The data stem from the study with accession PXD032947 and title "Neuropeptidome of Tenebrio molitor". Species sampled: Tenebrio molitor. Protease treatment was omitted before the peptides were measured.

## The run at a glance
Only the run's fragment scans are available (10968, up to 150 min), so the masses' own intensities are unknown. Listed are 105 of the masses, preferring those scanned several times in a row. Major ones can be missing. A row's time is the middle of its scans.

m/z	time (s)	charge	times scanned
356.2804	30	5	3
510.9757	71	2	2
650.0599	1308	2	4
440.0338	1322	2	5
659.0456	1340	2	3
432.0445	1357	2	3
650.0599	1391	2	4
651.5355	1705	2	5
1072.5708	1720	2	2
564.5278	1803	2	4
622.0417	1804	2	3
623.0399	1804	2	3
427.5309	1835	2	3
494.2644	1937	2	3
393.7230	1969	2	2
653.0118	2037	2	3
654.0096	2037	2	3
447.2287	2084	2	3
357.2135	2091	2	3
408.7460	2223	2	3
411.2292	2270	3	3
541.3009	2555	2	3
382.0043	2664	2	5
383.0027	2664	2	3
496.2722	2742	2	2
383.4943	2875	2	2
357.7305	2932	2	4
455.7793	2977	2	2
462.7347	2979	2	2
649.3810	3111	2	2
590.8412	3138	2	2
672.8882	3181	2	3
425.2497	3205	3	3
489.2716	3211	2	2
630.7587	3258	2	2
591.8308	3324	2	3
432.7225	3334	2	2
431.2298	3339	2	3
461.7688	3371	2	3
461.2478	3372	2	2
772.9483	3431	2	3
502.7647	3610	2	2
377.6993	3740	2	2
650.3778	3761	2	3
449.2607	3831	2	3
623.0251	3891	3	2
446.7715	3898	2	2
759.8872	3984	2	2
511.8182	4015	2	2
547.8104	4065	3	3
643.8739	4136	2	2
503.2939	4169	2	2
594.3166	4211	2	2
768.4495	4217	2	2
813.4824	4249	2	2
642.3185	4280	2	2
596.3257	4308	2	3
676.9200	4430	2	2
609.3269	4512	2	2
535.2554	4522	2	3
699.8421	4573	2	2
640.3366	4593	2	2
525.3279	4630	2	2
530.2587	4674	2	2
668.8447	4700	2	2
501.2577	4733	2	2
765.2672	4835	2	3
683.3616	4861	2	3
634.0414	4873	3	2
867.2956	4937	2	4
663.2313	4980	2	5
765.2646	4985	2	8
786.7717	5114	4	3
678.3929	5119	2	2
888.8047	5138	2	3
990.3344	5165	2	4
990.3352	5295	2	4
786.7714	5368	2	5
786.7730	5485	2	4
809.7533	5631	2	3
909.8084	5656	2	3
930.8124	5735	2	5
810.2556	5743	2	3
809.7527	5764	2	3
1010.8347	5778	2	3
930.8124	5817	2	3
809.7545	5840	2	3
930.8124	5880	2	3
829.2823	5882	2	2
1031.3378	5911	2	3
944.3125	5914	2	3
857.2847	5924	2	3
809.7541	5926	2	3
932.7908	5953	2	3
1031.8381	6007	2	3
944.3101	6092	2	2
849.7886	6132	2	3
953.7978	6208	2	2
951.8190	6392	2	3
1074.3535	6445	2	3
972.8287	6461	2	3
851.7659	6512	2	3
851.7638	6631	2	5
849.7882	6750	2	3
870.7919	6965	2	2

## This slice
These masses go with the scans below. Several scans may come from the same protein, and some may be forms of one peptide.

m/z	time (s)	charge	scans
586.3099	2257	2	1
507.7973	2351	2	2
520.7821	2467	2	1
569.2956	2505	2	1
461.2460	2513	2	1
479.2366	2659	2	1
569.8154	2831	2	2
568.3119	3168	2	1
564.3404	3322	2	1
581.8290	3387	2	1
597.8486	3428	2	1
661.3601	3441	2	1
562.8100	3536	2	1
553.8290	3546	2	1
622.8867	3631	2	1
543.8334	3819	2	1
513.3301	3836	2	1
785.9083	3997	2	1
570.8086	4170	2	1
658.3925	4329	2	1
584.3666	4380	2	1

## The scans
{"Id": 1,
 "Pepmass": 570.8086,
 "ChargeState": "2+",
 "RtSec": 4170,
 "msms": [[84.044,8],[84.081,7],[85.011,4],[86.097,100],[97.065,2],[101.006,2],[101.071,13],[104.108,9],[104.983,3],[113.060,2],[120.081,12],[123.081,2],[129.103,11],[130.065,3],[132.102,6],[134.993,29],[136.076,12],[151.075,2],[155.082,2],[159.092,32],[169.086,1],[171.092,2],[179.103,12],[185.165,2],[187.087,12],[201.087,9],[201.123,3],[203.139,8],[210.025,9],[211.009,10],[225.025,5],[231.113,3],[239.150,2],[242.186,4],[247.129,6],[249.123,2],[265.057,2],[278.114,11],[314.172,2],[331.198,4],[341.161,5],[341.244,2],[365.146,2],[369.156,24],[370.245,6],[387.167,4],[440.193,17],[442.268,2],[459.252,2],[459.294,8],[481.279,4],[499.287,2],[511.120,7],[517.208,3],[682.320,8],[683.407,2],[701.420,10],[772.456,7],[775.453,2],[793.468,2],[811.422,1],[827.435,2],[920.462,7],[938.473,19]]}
What each peak is: 203.14 [y2+], 331.20 [y3+], 459.29 [y4+], 701.42 [y6+], 772.46 [y7+], 369.16 [b3+], 440.19 [b4+], 682.32 [b6+], 938.47 [b8+], 314.17 [y3-NH3+], 442.27 [y4-NH3+], 683.41 [y6-H2O+], 920.46 [b8-H2O+], 84.04 [a1+], 155.08 [a2+], 341.16 [a3+], 201.09 [int AE], 242.19 [int LK], 370.25 [int LKQ], 387.17 [int WAE], 499.29 [int ELKQ], 84.08 [imm K-NH3], 86.10 [imm L/I], 101.07 [imm Q], 159.09 [imm W]
Call: [Gln->pyro-Glu]-QAWAELKQLA (confidence 0.95)

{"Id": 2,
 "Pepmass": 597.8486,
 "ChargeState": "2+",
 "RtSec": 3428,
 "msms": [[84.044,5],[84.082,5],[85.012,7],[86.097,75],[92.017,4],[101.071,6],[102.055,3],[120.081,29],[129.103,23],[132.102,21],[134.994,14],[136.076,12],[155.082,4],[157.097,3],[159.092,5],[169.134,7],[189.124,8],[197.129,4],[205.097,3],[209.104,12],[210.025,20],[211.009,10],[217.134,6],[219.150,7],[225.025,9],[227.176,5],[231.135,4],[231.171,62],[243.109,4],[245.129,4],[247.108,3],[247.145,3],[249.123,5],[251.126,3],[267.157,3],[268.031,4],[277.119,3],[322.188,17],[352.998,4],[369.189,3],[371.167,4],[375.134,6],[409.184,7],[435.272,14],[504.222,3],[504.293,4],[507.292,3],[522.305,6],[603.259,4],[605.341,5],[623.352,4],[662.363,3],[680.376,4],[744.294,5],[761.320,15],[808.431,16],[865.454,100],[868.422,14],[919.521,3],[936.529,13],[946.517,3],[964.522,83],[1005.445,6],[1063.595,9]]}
What each peak is: 132.10 [y1+], 231.17 [y2+], 209.10 [b2+], 322.19 [b3+], 435.27 [b4+], 522.31 [b5+], 623.35 [b6+], 680.38 [b7+], 808.43 [b8+], 865.45 [b9+], 964.52 [b10+], 1063.60 [b11+], 504.29 [b5-H2O+], 605.34 [b6-H2O+], 662.36 [b7-H2O+], 946.52 [b10-H2O+], 936.53 [a10+], 129.10 [int GV-CO], 157.10 [int GV], 227.18 [int LL], 243.11 [int GQG], 84.04 [imm Q-NH3], 86.10 [imm L/I], 101.07 [imm Q]
Call: AHLLSTGQGVVL (confidence 0.99)

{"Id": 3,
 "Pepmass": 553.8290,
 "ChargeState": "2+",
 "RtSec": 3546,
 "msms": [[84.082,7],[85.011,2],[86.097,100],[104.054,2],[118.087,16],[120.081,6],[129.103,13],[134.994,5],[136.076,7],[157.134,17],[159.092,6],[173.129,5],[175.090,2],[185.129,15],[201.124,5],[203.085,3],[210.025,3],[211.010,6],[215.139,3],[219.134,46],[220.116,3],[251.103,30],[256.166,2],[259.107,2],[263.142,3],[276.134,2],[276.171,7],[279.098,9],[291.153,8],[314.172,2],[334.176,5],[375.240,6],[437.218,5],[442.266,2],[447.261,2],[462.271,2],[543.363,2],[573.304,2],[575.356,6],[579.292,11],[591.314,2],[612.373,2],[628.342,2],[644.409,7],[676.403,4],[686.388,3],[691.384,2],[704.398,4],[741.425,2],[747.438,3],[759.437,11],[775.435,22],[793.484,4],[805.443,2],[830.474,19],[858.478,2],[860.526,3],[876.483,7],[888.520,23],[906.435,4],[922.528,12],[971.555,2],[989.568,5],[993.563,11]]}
What each peak is: 118.09 [y1+], 219.13 [y2+], 793.48 [y7+], 922.53 [y8+], 993.56 [y9+], 185.13 [b2+], 314.17 [b3+], 442.27 [b4+], 612.37 [b6+], 775.44 [b7+], 888.52 [b8+], 989.57 [b9+], 201.12 [y2-H2O+], 971.56 [b9-H2O+], 157.13 [a2+], 747.44 [a7+], 860.53 [a8+], 215.14 [int IT], 334.18 [int LGY], 447.26 [int LGYI], 462.27 [int KLGY], 84.08 [imm K-NH3], 86.10 [imm L/I], 136.08 [imm Y]
Call: IAEKLGYITV (confidence 0.99)

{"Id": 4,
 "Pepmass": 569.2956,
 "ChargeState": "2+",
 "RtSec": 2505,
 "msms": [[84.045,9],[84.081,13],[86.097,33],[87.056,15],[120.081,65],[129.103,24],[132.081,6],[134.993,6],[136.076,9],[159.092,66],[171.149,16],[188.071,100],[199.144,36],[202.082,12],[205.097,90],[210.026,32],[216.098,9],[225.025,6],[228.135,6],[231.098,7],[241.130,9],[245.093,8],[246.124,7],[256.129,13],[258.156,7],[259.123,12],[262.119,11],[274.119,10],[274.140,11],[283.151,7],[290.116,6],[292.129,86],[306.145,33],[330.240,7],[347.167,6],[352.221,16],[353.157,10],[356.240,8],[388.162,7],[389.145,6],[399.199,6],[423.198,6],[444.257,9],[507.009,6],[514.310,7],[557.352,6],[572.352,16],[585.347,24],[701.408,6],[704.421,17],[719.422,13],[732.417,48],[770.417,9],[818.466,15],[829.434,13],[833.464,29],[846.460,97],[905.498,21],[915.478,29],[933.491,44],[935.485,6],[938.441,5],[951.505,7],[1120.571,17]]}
What each peak is: 205.10 [y1+], 292.13 [y2+], 938.44 [y8+], 356.24 [b3+], 514.31 [b5+], 585.35 [b6+], 732.42 [b7+], 846.46 [b8+], 933.49 [b9+], 274.12 [y2-H2O+], 388.16 [y3-H2O+], 389.15 [y3-NH3+], 829.43 [b8-NH3+], 915.48 [b9-H2O+], 557.35 [a6+], 704.42 [a7+], 818.47 [a8+], 905.50 [a9+], 202.08 [int NS], 262.12 [int FN], 306.15 [int SAF], 84.08 [imm K-NH3], 87.06 [imm N], 120.08 [imm F], 159.09 [imm W]
Call: AKRASAFNSW (confidence 0.99)

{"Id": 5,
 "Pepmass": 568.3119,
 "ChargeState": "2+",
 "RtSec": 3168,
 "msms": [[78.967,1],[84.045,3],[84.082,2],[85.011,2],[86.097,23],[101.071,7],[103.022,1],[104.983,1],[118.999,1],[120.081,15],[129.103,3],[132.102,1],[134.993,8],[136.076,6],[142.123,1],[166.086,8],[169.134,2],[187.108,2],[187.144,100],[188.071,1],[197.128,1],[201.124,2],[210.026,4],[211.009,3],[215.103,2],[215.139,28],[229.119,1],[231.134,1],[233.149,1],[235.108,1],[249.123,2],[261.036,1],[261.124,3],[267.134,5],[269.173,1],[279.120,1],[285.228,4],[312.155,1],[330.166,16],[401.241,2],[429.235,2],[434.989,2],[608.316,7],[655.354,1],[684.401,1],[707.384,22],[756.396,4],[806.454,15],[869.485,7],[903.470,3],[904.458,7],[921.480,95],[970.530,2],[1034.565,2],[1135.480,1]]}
What each peak is: 166.09 [y1+], 267.13 [y2+], 608.32 [y5+], 707.38 [y6+], 806.45 [y7+], 921.48 [y8+], 1034.57 [y9+], 215.14 [b2+], 330.17 [b3+], 429.24 [b4+], 684.40 [b6+], 869.49 [b8+], 970.53 [b9+], 249.12 [y2-H2O+], 903.47 [y8-H2O+], 904.46 [y8-NH3+], 197.13 [b2-H2O+], 312.16 [b3-H2O+], 187.14 [a2+], 401.24 [a4+], 187.11 [int DV-CO], 201.12 [int LD-CO], 215.10 [int DV], 229.12 [int LD], 86.10 [imm L/I], 120.08 [imm F]
Call: TLDVVRANTF (confidence 0.99)

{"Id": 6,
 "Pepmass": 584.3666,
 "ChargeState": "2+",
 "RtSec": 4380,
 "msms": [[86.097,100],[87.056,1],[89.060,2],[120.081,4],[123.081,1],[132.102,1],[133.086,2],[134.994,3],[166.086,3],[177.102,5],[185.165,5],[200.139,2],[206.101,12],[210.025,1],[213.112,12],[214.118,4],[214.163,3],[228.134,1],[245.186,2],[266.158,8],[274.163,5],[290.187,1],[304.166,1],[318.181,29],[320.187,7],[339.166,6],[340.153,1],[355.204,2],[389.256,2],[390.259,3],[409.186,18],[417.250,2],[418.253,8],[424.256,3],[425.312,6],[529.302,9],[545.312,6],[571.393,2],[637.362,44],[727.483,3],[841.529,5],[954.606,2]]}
What each peak is: 132.10 [y1+], 245.19 [y2+], 571.39 [y5+], 727.48 [y7+], 841.53 [y8+], 954.61 [y9+], 214.12 [b2+], 86.10 [imm L/I], 87.06 [imm N]
Call: VNLNGVIRGLL (confidence 0.90)

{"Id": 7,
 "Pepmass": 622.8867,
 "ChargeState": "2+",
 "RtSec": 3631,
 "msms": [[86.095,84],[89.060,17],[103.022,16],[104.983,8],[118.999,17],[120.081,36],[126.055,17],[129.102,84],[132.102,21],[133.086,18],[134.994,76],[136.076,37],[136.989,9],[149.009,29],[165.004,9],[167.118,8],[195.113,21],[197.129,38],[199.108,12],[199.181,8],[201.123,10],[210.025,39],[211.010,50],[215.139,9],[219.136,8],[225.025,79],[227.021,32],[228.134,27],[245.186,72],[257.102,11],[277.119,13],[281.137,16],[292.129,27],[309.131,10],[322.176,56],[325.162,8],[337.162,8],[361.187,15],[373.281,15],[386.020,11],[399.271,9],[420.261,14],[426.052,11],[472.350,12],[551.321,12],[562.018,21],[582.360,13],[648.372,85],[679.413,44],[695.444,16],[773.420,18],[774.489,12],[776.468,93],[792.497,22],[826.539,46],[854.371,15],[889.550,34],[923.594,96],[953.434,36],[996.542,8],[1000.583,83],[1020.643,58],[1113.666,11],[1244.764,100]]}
What each peak is: 132.10 [y1+], 245.19 [y2+], 373.28 [y3+], 472.35 [y4+], 826.54 [y7+], 923.59 [y8+], 1020.64 [y9+], 322.18 [b3+], 773.42 [b7+], 1000.58 [b9+], 1113.67 [b10+], 197.13 [a2+], 1244.76 [p+], 420.26 [int PPPK], 551.32 [int PPKEV], 582.36 [int PKEVK], 648.37 [int PPPKEV], 679.41 [int PPKEVK], 695.44 [int PKEVKI], 86.10 [imm L/I]
Call: [Gln->pyro-Glu]-QIPPPKEVKIL (confidence 0.98)

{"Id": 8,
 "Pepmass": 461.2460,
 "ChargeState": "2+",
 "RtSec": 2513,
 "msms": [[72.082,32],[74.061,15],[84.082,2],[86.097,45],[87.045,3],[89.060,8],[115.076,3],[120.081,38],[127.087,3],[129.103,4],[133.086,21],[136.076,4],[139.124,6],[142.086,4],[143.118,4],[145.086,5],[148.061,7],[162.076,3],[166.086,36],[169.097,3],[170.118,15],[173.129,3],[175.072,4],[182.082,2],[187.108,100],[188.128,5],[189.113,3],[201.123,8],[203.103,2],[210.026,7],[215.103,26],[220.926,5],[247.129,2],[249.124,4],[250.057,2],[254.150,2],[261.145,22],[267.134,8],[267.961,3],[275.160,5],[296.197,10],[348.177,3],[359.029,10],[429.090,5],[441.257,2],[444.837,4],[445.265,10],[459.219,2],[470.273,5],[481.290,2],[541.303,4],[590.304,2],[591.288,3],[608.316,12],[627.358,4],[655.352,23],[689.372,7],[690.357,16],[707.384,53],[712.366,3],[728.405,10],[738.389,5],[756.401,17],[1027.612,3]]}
Against scan 5, the neutral mass is about 214.13 Da lighter. Recurring here: that scan's y1+, y2+, y5+ and y6+. Moved by the same mass: that scan's b4+ to 215.10 (b2+ here), b6+ to 470.27 (b4+ here), b8+ to 655.35 (b6+ here), b9+ to 756.40 (b7+ here).
What each peak is: 166.09 [y1+], 267.13 [y2+], 608.32 [y5+], 707.38 [y6+], 215.10 [b2+], 470.27 [b4+], 655.35 [b6+], 756.40 [b7+], 249.12 [y2-H2O+], 590.30 [y5-H2O+], 591.29 [y5-NH3+], 689.37 [y6-H2O+], 690.36 [y6-NH3+], 738.39 [b7-H2O+], 187.11 [a2+], 627.36 [a6+], 728.41 [a7+], 441.26 [int VRAN], 72.08 [imm V], 74.06 [imm T], 120.08 [imm F]
Call: DVVRANTF (confidence 0.99)

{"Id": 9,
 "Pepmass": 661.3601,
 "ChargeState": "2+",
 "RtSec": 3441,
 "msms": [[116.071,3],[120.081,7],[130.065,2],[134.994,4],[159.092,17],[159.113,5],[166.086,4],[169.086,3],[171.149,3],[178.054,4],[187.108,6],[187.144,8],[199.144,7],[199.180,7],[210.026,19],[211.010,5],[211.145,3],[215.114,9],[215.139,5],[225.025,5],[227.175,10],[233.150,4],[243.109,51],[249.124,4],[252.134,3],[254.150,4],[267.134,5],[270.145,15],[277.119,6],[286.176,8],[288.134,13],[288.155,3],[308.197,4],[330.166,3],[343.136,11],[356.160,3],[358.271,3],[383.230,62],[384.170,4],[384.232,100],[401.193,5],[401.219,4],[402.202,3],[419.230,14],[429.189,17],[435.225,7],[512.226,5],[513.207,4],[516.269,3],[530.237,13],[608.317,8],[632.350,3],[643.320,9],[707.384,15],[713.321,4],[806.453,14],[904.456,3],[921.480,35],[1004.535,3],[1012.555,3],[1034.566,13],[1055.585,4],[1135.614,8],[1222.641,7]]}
Relative to scan 5, this peptide measures about 186.10 Da heavier. Recurring here: scan 5's y1+, y2+, y5+, y6+, y7+, y8+ and y9+. Moved by the same mass: that scan's b3+ to 516.27 (b5+ here), b8+ to 1055.59 (b10+ here).
What each peak is: 166.09 [y1+], 267.13 [y2+], 608.32 [y5+], 707.38 [y6+], 806.45 [y7+], 921.48 [y8+], 1034.57 [y9+], 1135.61 [y10+], 1222.64 [y11+], 187.11 [b2+], 288.16 [b3+], 516.27 [b5+], 1055.59 [b10+], 249.12 [y2-H2O+], 904.46 [y8-NH3+], 270.15 [b3-H2O+], 383.23 [b4-H2O+], 159.11 [a2+], 330.17 [int TLD], 120.08 [imm F]
Call: VSTLDVVRANTF (confidence 0.99)

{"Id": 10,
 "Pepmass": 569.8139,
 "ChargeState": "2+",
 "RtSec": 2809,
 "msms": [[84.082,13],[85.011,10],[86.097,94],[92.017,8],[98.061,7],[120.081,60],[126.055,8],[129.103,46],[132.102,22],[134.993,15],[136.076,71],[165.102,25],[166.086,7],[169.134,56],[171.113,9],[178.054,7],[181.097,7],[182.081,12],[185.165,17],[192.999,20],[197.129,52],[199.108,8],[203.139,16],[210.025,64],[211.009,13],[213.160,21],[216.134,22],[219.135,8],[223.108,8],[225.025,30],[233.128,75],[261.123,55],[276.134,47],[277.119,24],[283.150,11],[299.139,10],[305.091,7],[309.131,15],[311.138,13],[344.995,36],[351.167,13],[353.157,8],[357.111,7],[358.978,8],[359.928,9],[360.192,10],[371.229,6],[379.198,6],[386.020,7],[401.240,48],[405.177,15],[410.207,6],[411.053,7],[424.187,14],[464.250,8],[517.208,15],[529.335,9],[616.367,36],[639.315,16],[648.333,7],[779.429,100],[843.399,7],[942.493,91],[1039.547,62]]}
What each peak is: 132.10 [y1+], 203.14 [y2+], 401.24 [y4+], 529.34 [y5+], 616.37 [y6+], 779.43 [y7+], 942.49 [y8+], 1039.55 [y9+], 197.13 [b2+], 360.19 [b3+], 169.13 [a2+], 171.11 [int PT-CO], 181.10 [int PT-H2O], 199.11 [int PT], 216.13 [int SK], 233.13 [int PY-CO], 261.12 [int PY], 379.20 [int YSK], 424.19 [int PYY], 639.32 [int PYYSK], 84.08 [imm K-NH3], 86.10 [imm L/I], 136.08 [imm Y]
Call: VPYYSKPTAI (confidence 0.99)

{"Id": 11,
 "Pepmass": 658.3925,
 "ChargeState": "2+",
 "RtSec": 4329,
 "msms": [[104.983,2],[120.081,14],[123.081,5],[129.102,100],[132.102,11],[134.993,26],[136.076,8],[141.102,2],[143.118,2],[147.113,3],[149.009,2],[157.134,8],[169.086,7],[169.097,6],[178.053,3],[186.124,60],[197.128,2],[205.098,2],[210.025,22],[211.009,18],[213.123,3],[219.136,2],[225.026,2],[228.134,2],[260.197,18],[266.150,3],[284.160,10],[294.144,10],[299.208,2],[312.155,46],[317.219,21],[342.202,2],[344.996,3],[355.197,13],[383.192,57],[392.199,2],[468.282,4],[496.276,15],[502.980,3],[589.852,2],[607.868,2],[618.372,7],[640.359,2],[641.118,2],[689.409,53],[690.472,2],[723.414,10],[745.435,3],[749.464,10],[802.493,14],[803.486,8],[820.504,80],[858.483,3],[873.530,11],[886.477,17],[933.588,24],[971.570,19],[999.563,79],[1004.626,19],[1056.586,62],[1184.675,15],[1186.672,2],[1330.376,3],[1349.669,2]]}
What each peak is: 132.10 [y1+], 260.20 [y2+], 317.22 [y3+], 749.46 [y6+], 820.50 [y7+], 933.59 [y8+], 1004.63 [y9+], 312.16 [b3+], 383.19 [b4+], 496.28 [b5+], 723.41 [b7+], 886.48 [b8+], 999.56 [b9+], 1056.59 [b10+], 1184.68 [b11+], 299.21 [y3-H2O+], 294.14 [b3-H2O+], 284.16 [a3+], 355.20 [a4+], 468.28 [a5+], 858.48 [a8+], 971.57 [a9+], 186.12 [int GK], 136.08 [imm Y]
Call: [Gln->pyro-Glu]-QSIAIARYLGKL (confidence 0.99)

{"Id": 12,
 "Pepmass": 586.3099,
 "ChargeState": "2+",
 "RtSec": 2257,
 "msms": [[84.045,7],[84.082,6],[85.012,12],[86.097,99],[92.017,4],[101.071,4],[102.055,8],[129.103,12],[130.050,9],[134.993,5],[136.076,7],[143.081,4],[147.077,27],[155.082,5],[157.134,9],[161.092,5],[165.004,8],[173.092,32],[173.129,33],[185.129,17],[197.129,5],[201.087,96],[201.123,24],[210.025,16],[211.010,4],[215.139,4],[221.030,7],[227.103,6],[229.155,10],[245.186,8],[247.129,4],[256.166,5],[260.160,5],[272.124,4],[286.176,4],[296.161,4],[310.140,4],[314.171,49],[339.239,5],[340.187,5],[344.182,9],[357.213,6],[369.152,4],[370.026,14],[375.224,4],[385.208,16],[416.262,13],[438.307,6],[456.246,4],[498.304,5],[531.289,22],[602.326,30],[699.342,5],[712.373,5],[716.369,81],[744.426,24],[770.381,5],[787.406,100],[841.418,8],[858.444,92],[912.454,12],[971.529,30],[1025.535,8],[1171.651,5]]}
What each peak is: 147.08 [y1+], 260.16 [y2+], 416.26 [y3+], 531.29 [y4+], 602.33 [y5+], 716.37 [y6+], 787.41 [y7+], 858.44 [y8+], 971.53 [y9+], 201.09 [b2+], 314.17 [b3+], 385.21 [b4+], 456.25 [b5+], 912.45 [b9+], 1025.54 [b10+], 130.05 [y1-NH3+], 699.34 [y6-NH3+], 770.38 [y7-NH3+], 841.42 [y8-NH3+], 296.16 [b3-H2O+], 173.09 [a2+], 286.18 [a3+], 357.21 [a4+], 143.08 [int AA], 157.13 [int LA-CO], 185.13 [int LA], 256.17 [int LAA], 84.05 [imm E-H2O], 86.10 [imm L/I], 101.07 [imm Q], 102.06 [imm E]
Call: AELAANADRIQ (confidence 0.99)

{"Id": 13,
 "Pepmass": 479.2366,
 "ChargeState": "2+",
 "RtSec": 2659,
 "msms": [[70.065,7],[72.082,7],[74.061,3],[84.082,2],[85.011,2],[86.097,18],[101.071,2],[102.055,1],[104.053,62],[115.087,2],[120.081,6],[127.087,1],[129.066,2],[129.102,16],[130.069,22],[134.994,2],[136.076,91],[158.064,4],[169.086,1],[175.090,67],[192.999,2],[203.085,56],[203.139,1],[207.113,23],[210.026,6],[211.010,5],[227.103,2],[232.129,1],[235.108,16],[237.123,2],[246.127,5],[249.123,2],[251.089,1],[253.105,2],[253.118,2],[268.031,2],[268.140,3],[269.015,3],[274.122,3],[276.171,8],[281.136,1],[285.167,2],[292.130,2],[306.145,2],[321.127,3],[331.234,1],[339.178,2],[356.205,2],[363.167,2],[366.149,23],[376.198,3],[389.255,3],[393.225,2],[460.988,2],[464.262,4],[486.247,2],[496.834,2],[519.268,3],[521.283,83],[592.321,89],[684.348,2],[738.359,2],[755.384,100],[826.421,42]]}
What each peak is: 237.12 [y2+], 393.23 [y3+], 464.26 [y4+], 521.28 [y5+], 592.32 [y6+], 755.38 [y7+], 826.42 [y8+], 203.09 [b2+], 366.15 [b3+], 376.20 [y3-NH3+], 738.36 [y7-NH3+], 175.09 [a2+], 101.07 [int AG-CO], 129.07 [int AG], 207.11 [int AY-CO], 235.11 [int AY], 285.17 [int GAR], 292.13 [int YAG], 306.15 [int AYA], 356.21 [int AGAR], 363.17 [int AYAG], 104.05 [imm M], 120.08 [imm F], 136.08 [imm Y]
Call: MAYAGARFA (confidence 0.99)

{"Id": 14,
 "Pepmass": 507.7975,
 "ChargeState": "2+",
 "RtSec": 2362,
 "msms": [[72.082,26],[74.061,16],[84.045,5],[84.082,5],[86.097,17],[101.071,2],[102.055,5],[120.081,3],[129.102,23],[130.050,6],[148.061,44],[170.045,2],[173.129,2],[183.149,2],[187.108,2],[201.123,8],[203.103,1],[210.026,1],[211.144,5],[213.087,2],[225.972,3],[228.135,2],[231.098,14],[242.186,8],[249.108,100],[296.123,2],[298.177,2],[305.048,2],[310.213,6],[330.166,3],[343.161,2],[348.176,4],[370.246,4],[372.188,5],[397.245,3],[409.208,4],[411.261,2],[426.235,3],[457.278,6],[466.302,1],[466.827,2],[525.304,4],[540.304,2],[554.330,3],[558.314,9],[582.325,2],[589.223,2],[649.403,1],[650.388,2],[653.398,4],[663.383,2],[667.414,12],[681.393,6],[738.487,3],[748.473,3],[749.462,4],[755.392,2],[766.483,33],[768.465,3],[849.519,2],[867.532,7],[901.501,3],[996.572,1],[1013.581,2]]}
What each peak is: 148.06 [y1+], 249.11 [y2+], 348.18 [y3+], 558.31 [y5+], 901.50 [y8+], 242.19 [b2+], 370.25 [b3+], 457.28 [b4+], 554.33 [b5+], 667.41 [b6+], 766.48 [b7+], 867.53 [b8+], 130.05 [y1-H2O+], 231.10 [y2-H2O+], 330.17 [y3-H2O+], 540.30 [y5-H2O+], 755.39 [y7-H2O+], 649.40 [b6-H2O+], 650.39 [b6-NH3+], 748.47 [b7-H2O+], 749.46 [b7-NH3+], 849.52 [b8-H2O+], 738.49 [a7+], 173.13 [int VT-CO], 183.15 [int PL-CO], 201.12 [int VT], 211.14 [int PL], 298.18 [int SPL], 310.21 [int PLV], 397.25 [int SPLV], 411.26 [int PLVT], 426.24 [int QSPL], 72.08 [imm V], 74.06 [imm T], 84.05 [imm E-H2O], 84.08 [imm K-NH3], 86.10 [imm L/I], 101.07 [imm Q], 102.06 [imm E]
Call: LKQSPLVTE (confidence 0.99)

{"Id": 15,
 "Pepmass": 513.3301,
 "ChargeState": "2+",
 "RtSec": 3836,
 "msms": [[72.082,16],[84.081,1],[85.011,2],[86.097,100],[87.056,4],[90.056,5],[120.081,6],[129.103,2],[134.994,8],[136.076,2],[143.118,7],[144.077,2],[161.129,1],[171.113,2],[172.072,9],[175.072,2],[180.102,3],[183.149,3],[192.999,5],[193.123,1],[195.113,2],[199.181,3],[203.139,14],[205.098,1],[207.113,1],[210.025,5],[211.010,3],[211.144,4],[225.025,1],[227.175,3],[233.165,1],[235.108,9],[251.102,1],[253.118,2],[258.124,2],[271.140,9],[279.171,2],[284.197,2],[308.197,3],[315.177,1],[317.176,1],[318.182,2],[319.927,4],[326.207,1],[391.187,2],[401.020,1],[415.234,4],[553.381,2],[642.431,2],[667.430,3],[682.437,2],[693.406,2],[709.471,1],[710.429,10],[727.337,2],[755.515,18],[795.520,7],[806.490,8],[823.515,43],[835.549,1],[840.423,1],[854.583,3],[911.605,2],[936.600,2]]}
What each peak is: 90.06 [y1+], 203.14 [y2+], 642.43 [y6+], 755.52 [y7+], 854.58 [y8+], 911.61 [y9+], 172.07 [b2+], 271.14 [b3+], 710.43 [b7+], 823.52 [b8+], 936.60 [b9+], 693.41 [b7-NH3+], 806.49 [b8-NH3+], 87.06 [a1+], 144.08 [a2+], 682.44 [a7+], 795.52 [a8+], 143.12 [int GL-CO], 171.11 [int GL], 199.18 [int LL-CO], 227.18 [int LL], 284.20 [int GLL], 72.08 [imm V], 86.10 [imm L/I]
Call: NGVIRGLLLA (confidence 0.99)

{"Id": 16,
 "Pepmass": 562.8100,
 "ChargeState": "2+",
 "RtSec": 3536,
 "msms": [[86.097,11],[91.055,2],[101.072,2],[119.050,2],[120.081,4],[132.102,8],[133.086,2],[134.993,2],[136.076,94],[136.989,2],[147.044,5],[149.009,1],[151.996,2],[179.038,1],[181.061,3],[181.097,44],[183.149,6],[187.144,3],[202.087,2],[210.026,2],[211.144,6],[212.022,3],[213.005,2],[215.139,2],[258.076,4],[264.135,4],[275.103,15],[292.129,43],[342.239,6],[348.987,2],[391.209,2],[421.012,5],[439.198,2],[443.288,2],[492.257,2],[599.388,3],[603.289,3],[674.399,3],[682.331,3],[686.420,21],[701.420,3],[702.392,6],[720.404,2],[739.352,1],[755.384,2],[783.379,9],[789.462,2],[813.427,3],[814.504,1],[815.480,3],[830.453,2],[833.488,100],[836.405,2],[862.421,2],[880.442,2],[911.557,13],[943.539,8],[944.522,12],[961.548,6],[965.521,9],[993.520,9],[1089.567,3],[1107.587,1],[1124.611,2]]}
What each peak is: 132.10 [y1+], 342.24 [y3+], 443.29 [y4+], 599.39 [y5+], 686.42 [y6+], 833.49 [y7+], 961.55 [y8+], 292.13 [b2+], 439.20 [b3+], 682.33 [b5+], 783.38 [b6+], 993.52 [b8+], 815.48 [y7-H2O+], 943.54 [y8-H2O+], 944.52 [y8-NH3+], 275.10 [b2-NH3+], 862.42 [b7-H2O+], 264.14 [a2+], 755.38 [a6+], 965.52 [a8+], 1124.61 [p+], 183.15 [int PL-CO], 211.14 [int PL], 391.21 [int FSR], 492.26 [int FSRT], 86.10 [imm L/I], 101.07 [imm Q], 120.08 [imm F], 136.08 [imm Y]
Call: YQFSRTPLL (confidence 0.99)

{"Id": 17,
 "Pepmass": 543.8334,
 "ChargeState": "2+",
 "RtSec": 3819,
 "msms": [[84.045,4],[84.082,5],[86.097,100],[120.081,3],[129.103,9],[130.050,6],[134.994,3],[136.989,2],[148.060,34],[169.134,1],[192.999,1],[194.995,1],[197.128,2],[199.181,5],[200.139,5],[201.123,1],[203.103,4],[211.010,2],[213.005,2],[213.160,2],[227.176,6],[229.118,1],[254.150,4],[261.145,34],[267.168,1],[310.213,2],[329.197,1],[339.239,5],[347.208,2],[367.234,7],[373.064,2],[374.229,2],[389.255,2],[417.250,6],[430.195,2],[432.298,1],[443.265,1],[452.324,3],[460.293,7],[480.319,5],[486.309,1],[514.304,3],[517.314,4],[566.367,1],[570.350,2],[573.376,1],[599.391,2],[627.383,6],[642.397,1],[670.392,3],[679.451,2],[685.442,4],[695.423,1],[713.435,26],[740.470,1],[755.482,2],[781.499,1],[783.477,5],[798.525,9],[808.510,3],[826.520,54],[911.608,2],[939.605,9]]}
What each peak is: 148.06 [y1+], 261.15 [y2+], 374.23 [y3+], 570.35 [y5+], 200.14 [b2+], 347.21 [b3+], 460.29 [b4+], 517.31 [b5+], 713.44 [b7+], 826.52 [b8+], 939.61 [b9+], 130.05 [y1-H2O+], 329.20 [b3-H2O+], 443.27 [b4-NH3+], 695.42 [b7-H2O+], 808.51 [b8-H2O+], 432.30 [a4+], 685.44 [a7+], 798.53 [a8+], 911.61 [a9+], 169.13 [int PV-CO], 197.13 [int PV], 199.18 [int II-CO], 213.16 [int VI], 227.18 [int II], 254.15 [int GPV], 310.21 [int PVI], 367.23 [int LGPV], 389.26 [int KFL], 84.05 [imm E-H2O], 84.08 [imm K-NH3], 86.10 [imm L/I], 120.08 [imm F]
Call: AKFLGPVIIE (confidence 0.99)

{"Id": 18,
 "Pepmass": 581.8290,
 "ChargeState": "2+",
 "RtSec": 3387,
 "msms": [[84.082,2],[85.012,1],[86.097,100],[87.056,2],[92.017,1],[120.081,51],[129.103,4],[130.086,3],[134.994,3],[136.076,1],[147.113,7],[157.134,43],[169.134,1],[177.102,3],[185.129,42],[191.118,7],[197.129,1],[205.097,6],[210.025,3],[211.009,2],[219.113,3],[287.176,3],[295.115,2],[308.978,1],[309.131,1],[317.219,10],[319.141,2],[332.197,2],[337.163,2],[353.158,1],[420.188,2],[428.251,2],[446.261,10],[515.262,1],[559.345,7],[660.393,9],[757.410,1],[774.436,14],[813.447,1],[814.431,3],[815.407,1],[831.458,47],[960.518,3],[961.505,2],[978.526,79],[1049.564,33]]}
What each peak is: 147.11 [y1+], 317.22 [y3+], 446.26 [y4+], 559.35 [y5+], 660.39 [y6+], 774.44 [y7+], 831.46 [y8+], 978.53 [y9+], 1049.56 [y10+], 185.13 [b2+], 332.20 [b3+], 129.10 [y1-H2O+], 130.09 [y1-NH3+], 428.25 [y4-H2O+], 757.41 [y7-NH3+], 813.45 [y8-H2O+], 814.43 [y8-NH3+], 960.52 [y9-H2O+], 961.51 [y9-NH3+], 157.13 [a2+], 177.10 [int FG-CO], 191.12 [int AF-CO], 205.10 [int FG], 219.11 [int AF], 319.14 [int FGN], 420.19 [int FGNT], 84.08 [imm K-NH3], 86.10 [imm L/I], 87.06 [imm N], 120.08 [imm F]
Call: IAFGNTIEGLK (confidence 0.99)

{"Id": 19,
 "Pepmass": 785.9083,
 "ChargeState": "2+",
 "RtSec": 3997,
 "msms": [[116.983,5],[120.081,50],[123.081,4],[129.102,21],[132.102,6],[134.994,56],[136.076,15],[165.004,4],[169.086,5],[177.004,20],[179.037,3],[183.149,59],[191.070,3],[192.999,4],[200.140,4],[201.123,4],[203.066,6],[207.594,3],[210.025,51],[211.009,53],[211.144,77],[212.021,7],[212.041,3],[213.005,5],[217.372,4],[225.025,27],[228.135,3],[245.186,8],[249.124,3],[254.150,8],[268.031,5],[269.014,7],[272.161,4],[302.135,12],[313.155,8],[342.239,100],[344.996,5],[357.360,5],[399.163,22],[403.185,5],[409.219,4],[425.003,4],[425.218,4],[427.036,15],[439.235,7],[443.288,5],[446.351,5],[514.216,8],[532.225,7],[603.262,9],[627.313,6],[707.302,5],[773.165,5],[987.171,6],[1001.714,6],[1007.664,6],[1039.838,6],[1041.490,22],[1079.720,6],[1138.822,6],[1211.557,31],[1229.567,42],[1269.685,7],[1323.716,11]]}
What each peak is: 132.10 [y1+], 245.19 [y2+], 342.24 [y3+], 443.29 [y4+], 1269.69 [y11+], 203.07 [b2+], 302.14 [b3+], 403.19 [b4+], 532.23 [b5+], 603.26 [b6+], 1041.49 [b9+], 1229.57 [b11+], 514.22 [b5-H2O+], 1211.56 [b11-H2O+], 439.24 [int KYF], 120.08 [imm F], 136.08 [imm Y]
Call: SDVTEAKYFSTPLL (confidence 0.99)

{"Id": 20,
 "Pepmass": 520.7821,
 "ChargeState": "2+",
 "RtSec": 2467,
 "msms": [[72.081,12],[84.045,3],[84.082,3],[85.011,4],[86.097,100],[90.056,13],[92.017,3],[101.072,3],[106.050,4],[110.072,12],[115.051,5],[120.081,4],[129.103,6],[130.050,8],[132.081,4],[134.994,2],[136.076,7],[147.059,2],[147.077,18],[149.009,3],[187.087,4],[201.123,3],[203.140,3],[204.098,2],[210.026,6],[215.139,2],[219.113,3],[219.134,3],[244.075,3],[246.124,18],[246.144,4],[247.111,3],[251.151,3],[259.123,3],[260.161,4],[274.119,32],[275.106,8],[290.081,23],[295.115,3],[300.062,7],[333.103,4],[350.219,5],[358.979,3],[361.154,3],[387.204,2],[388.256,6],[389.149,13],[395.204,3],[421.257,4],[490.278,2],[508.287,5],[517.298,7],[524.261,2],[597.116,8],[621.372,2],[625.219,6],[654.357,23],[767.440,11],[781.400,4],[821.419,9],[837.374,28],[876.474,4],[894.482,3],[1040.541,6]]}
What each peak is: 147.08 [y1+], 260.16 [y2+], 388.26 [y3+], 517.30 [y4+], 654.36 [y5+], 767.44 [y6+], 274.12 [b2+], 387.20 [b3+], 524.26 [b4+], 781.40 [b6+], 894.48 [b7+], 130.05 [y1-NH3+], 876.47 [b7-H2O+], 246.12 [a2+], 251.15 [int IH], 395.20 [int HEK], 508.29 [int IHEK], 84.05 [imm E-H2O], 84.08 [imm K-NH3], 86.10 [imm L/I], 101.07 [imm Q], 110.07 [imm H]
Call: SWIHEKLQ (confidence 0.99)

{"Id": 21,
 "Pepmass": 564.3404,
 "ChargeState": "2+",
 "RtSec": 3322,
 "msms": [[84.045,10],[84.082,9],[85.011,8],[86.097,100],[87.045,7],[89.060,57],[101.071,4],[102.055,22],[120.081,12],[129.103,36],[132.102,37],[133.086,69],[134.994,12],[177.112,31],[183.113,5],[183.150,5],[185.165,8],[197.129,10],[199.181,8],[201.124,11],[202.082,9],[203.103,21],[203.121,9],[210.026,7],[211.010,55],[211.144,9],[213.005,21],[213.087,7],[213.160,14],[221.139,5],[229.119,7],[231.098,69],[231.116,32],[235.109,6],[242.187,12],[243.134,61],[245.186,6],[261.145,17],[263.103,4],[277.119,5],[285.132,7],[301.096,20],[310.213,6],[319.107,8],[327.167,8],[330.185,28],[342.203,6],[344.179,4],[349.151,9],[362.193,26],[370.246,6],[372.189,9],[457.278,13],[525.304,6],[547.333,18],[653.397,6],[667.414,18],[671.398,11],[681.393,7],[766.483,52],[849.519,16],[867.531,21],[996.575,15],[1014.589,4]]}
Against scan 14, the neutral mass is about 113.09 Da heavier. The peaks in common include that scan's b2+, b3+, b4+, b6+, b7+ and b8+. Shifted by that mass: that scan's y1+ to 261.15 (y2+ here), y2+ to 362.19 (y3+ here), y5+ to 671.40 (y6+ here), y8+ to 1014.59 (y9+ here).
What each peak is: 132.10 [y1+], 261.15 [y2+], 362.19 [y3+], 671.40 [y6+], 1014.59 [y9+], 242.19 [b2+], 370.25 [b3+], 457.28 [b4+], 667.41 [b6+], 766.48 [b7+], 867.53 [b8+], 996.58 [b9+], 243.13 [y2-H2O+], 344.18 [y3-H2O+], 849.52 [b8-H2O+], 310.21 [int PLV], 84.05 [imm E-H2O], 84.08 [imm K-NH3], 86.10 [imm L/I], 101.07 [imm Q], 102.06 [imm E]
Call: LKQSPLVTEL (confidence 0.99)

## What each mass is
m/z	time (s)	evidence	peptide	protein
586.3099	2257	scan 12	AELAANADRIQ	Spectrin alpha chain (A0A8J6HEM6)
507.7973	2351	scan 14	LKQSPLVTE	Malate dehydrogenase, mitochondrial (A0A8J6HL06)
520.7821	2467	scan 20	SWIHEKLQ	Spectrin alpha chain (A0A8J6HEM6)
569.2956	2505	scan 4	AKRASAFNSW	Spectrin alpha chain (A0A8J6HEM6)
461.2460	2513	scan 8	DVVRANTF	Malate dehydrogenase, mitochondrial (A0A8J6HL06)
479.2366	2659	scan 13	MAYAGARFA	Malate dehydrogenase, mitochondrial (A0A8J6HL06)
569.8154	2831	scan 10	VPYYSKPTAI	NVP-like peptide (A0A977SQY8)
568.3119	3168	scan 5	TLDVVRANTF	Malate dehydrogenase, mitochondrial (A0A8J6HL06)
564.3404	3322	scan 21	LKQSPLVTEL	Malate dehydrogenase, mitochondrial (A0A8J6HL06)
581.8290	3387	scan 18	IAFGNTIEGLK	Spectrin alpha chain (A0A8J6HEM6)
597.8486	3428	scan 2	AHLLSTGQGVVL	Sushi, von Willebrand factor type A, EGF and pentraxin domain-containing protein 1 (A0A8J6LC08)
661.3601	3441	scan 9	VSTLDVVRANTF	Malate dehydrogenase, mitochondrial (A0A8J6HL06)
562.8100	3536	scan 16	YQFSRTPLL	Uncharacterized protein (A0A8J6HL39)
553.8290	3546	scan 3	IAEKLGYITV	Ankyrin-3 (A0A8J6LBY9)
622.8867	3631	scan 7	[Gln->pyro-Glu]-QIPPPKEVKIL	Spectrin alpha chain (A0A8J6HEM6)
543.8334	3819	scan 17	AKFLGPVIIE	Ankyrin-3 (A0A8J6LBY9)
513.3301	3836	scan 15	NGVIRGLLLA	15-hydroxyprostaglandin dehydrogenase [NAD(+)] (A0A8J6HCM9)
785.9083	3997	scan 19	SDVTEAKYFSTPLL	Malate dehydrogenase, mitochondrial (A0A8J6HL06)
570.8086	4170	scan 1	[Gln->pyro-Glu]-QAWAELKQLA	Spectrin alpha chain (A0A8J6HEM6)
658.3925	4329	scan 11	[Gln->pyro-Glu]-QSIAIARYLGKL	glutathione transferase (A0A8J6HSE4)
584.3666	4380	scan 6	VNLNGVIRGLL	15-hydroxyprostaglandin dehydrogenase [NAD(+)] (A0A8J6HCM9)

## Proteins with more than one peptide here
- Scans 1, 4, 7, 12, 18 and 20: 6 peptides of Spectrin alpha chain (GEV33_009626, A0A8J6HEM6). These scans cover residues 3-13, 62-69, 944-954, 1545-1555, 1798-1807 and 2045-2054 of its 2415 residues.
- Scans 3 and 17: 2 peptides of Ankyrin-3 (GEV33_008852, A0A8J6LBY9). These scans cover residues 1581-1590 and 1831-1840 of its 3896 residues.
- Scans 5, 8, 9, 13, 14, 19 and 21: 7 peptides of Malate dehydrogenase, mitochondrial (GEV33_006539, A0A8J6HL06). These scans cover residues 39-48, 164-175, 246-254 and 275-288 of its 332 residues.
- Scans 6 and 15: 2 peptides of 15-hydroxyprostaglandin dehydrogenase [NAD(+)] (GEV33_010552, A0A8J6HCM9). These scans cover residues 105-117 of its 253 residues.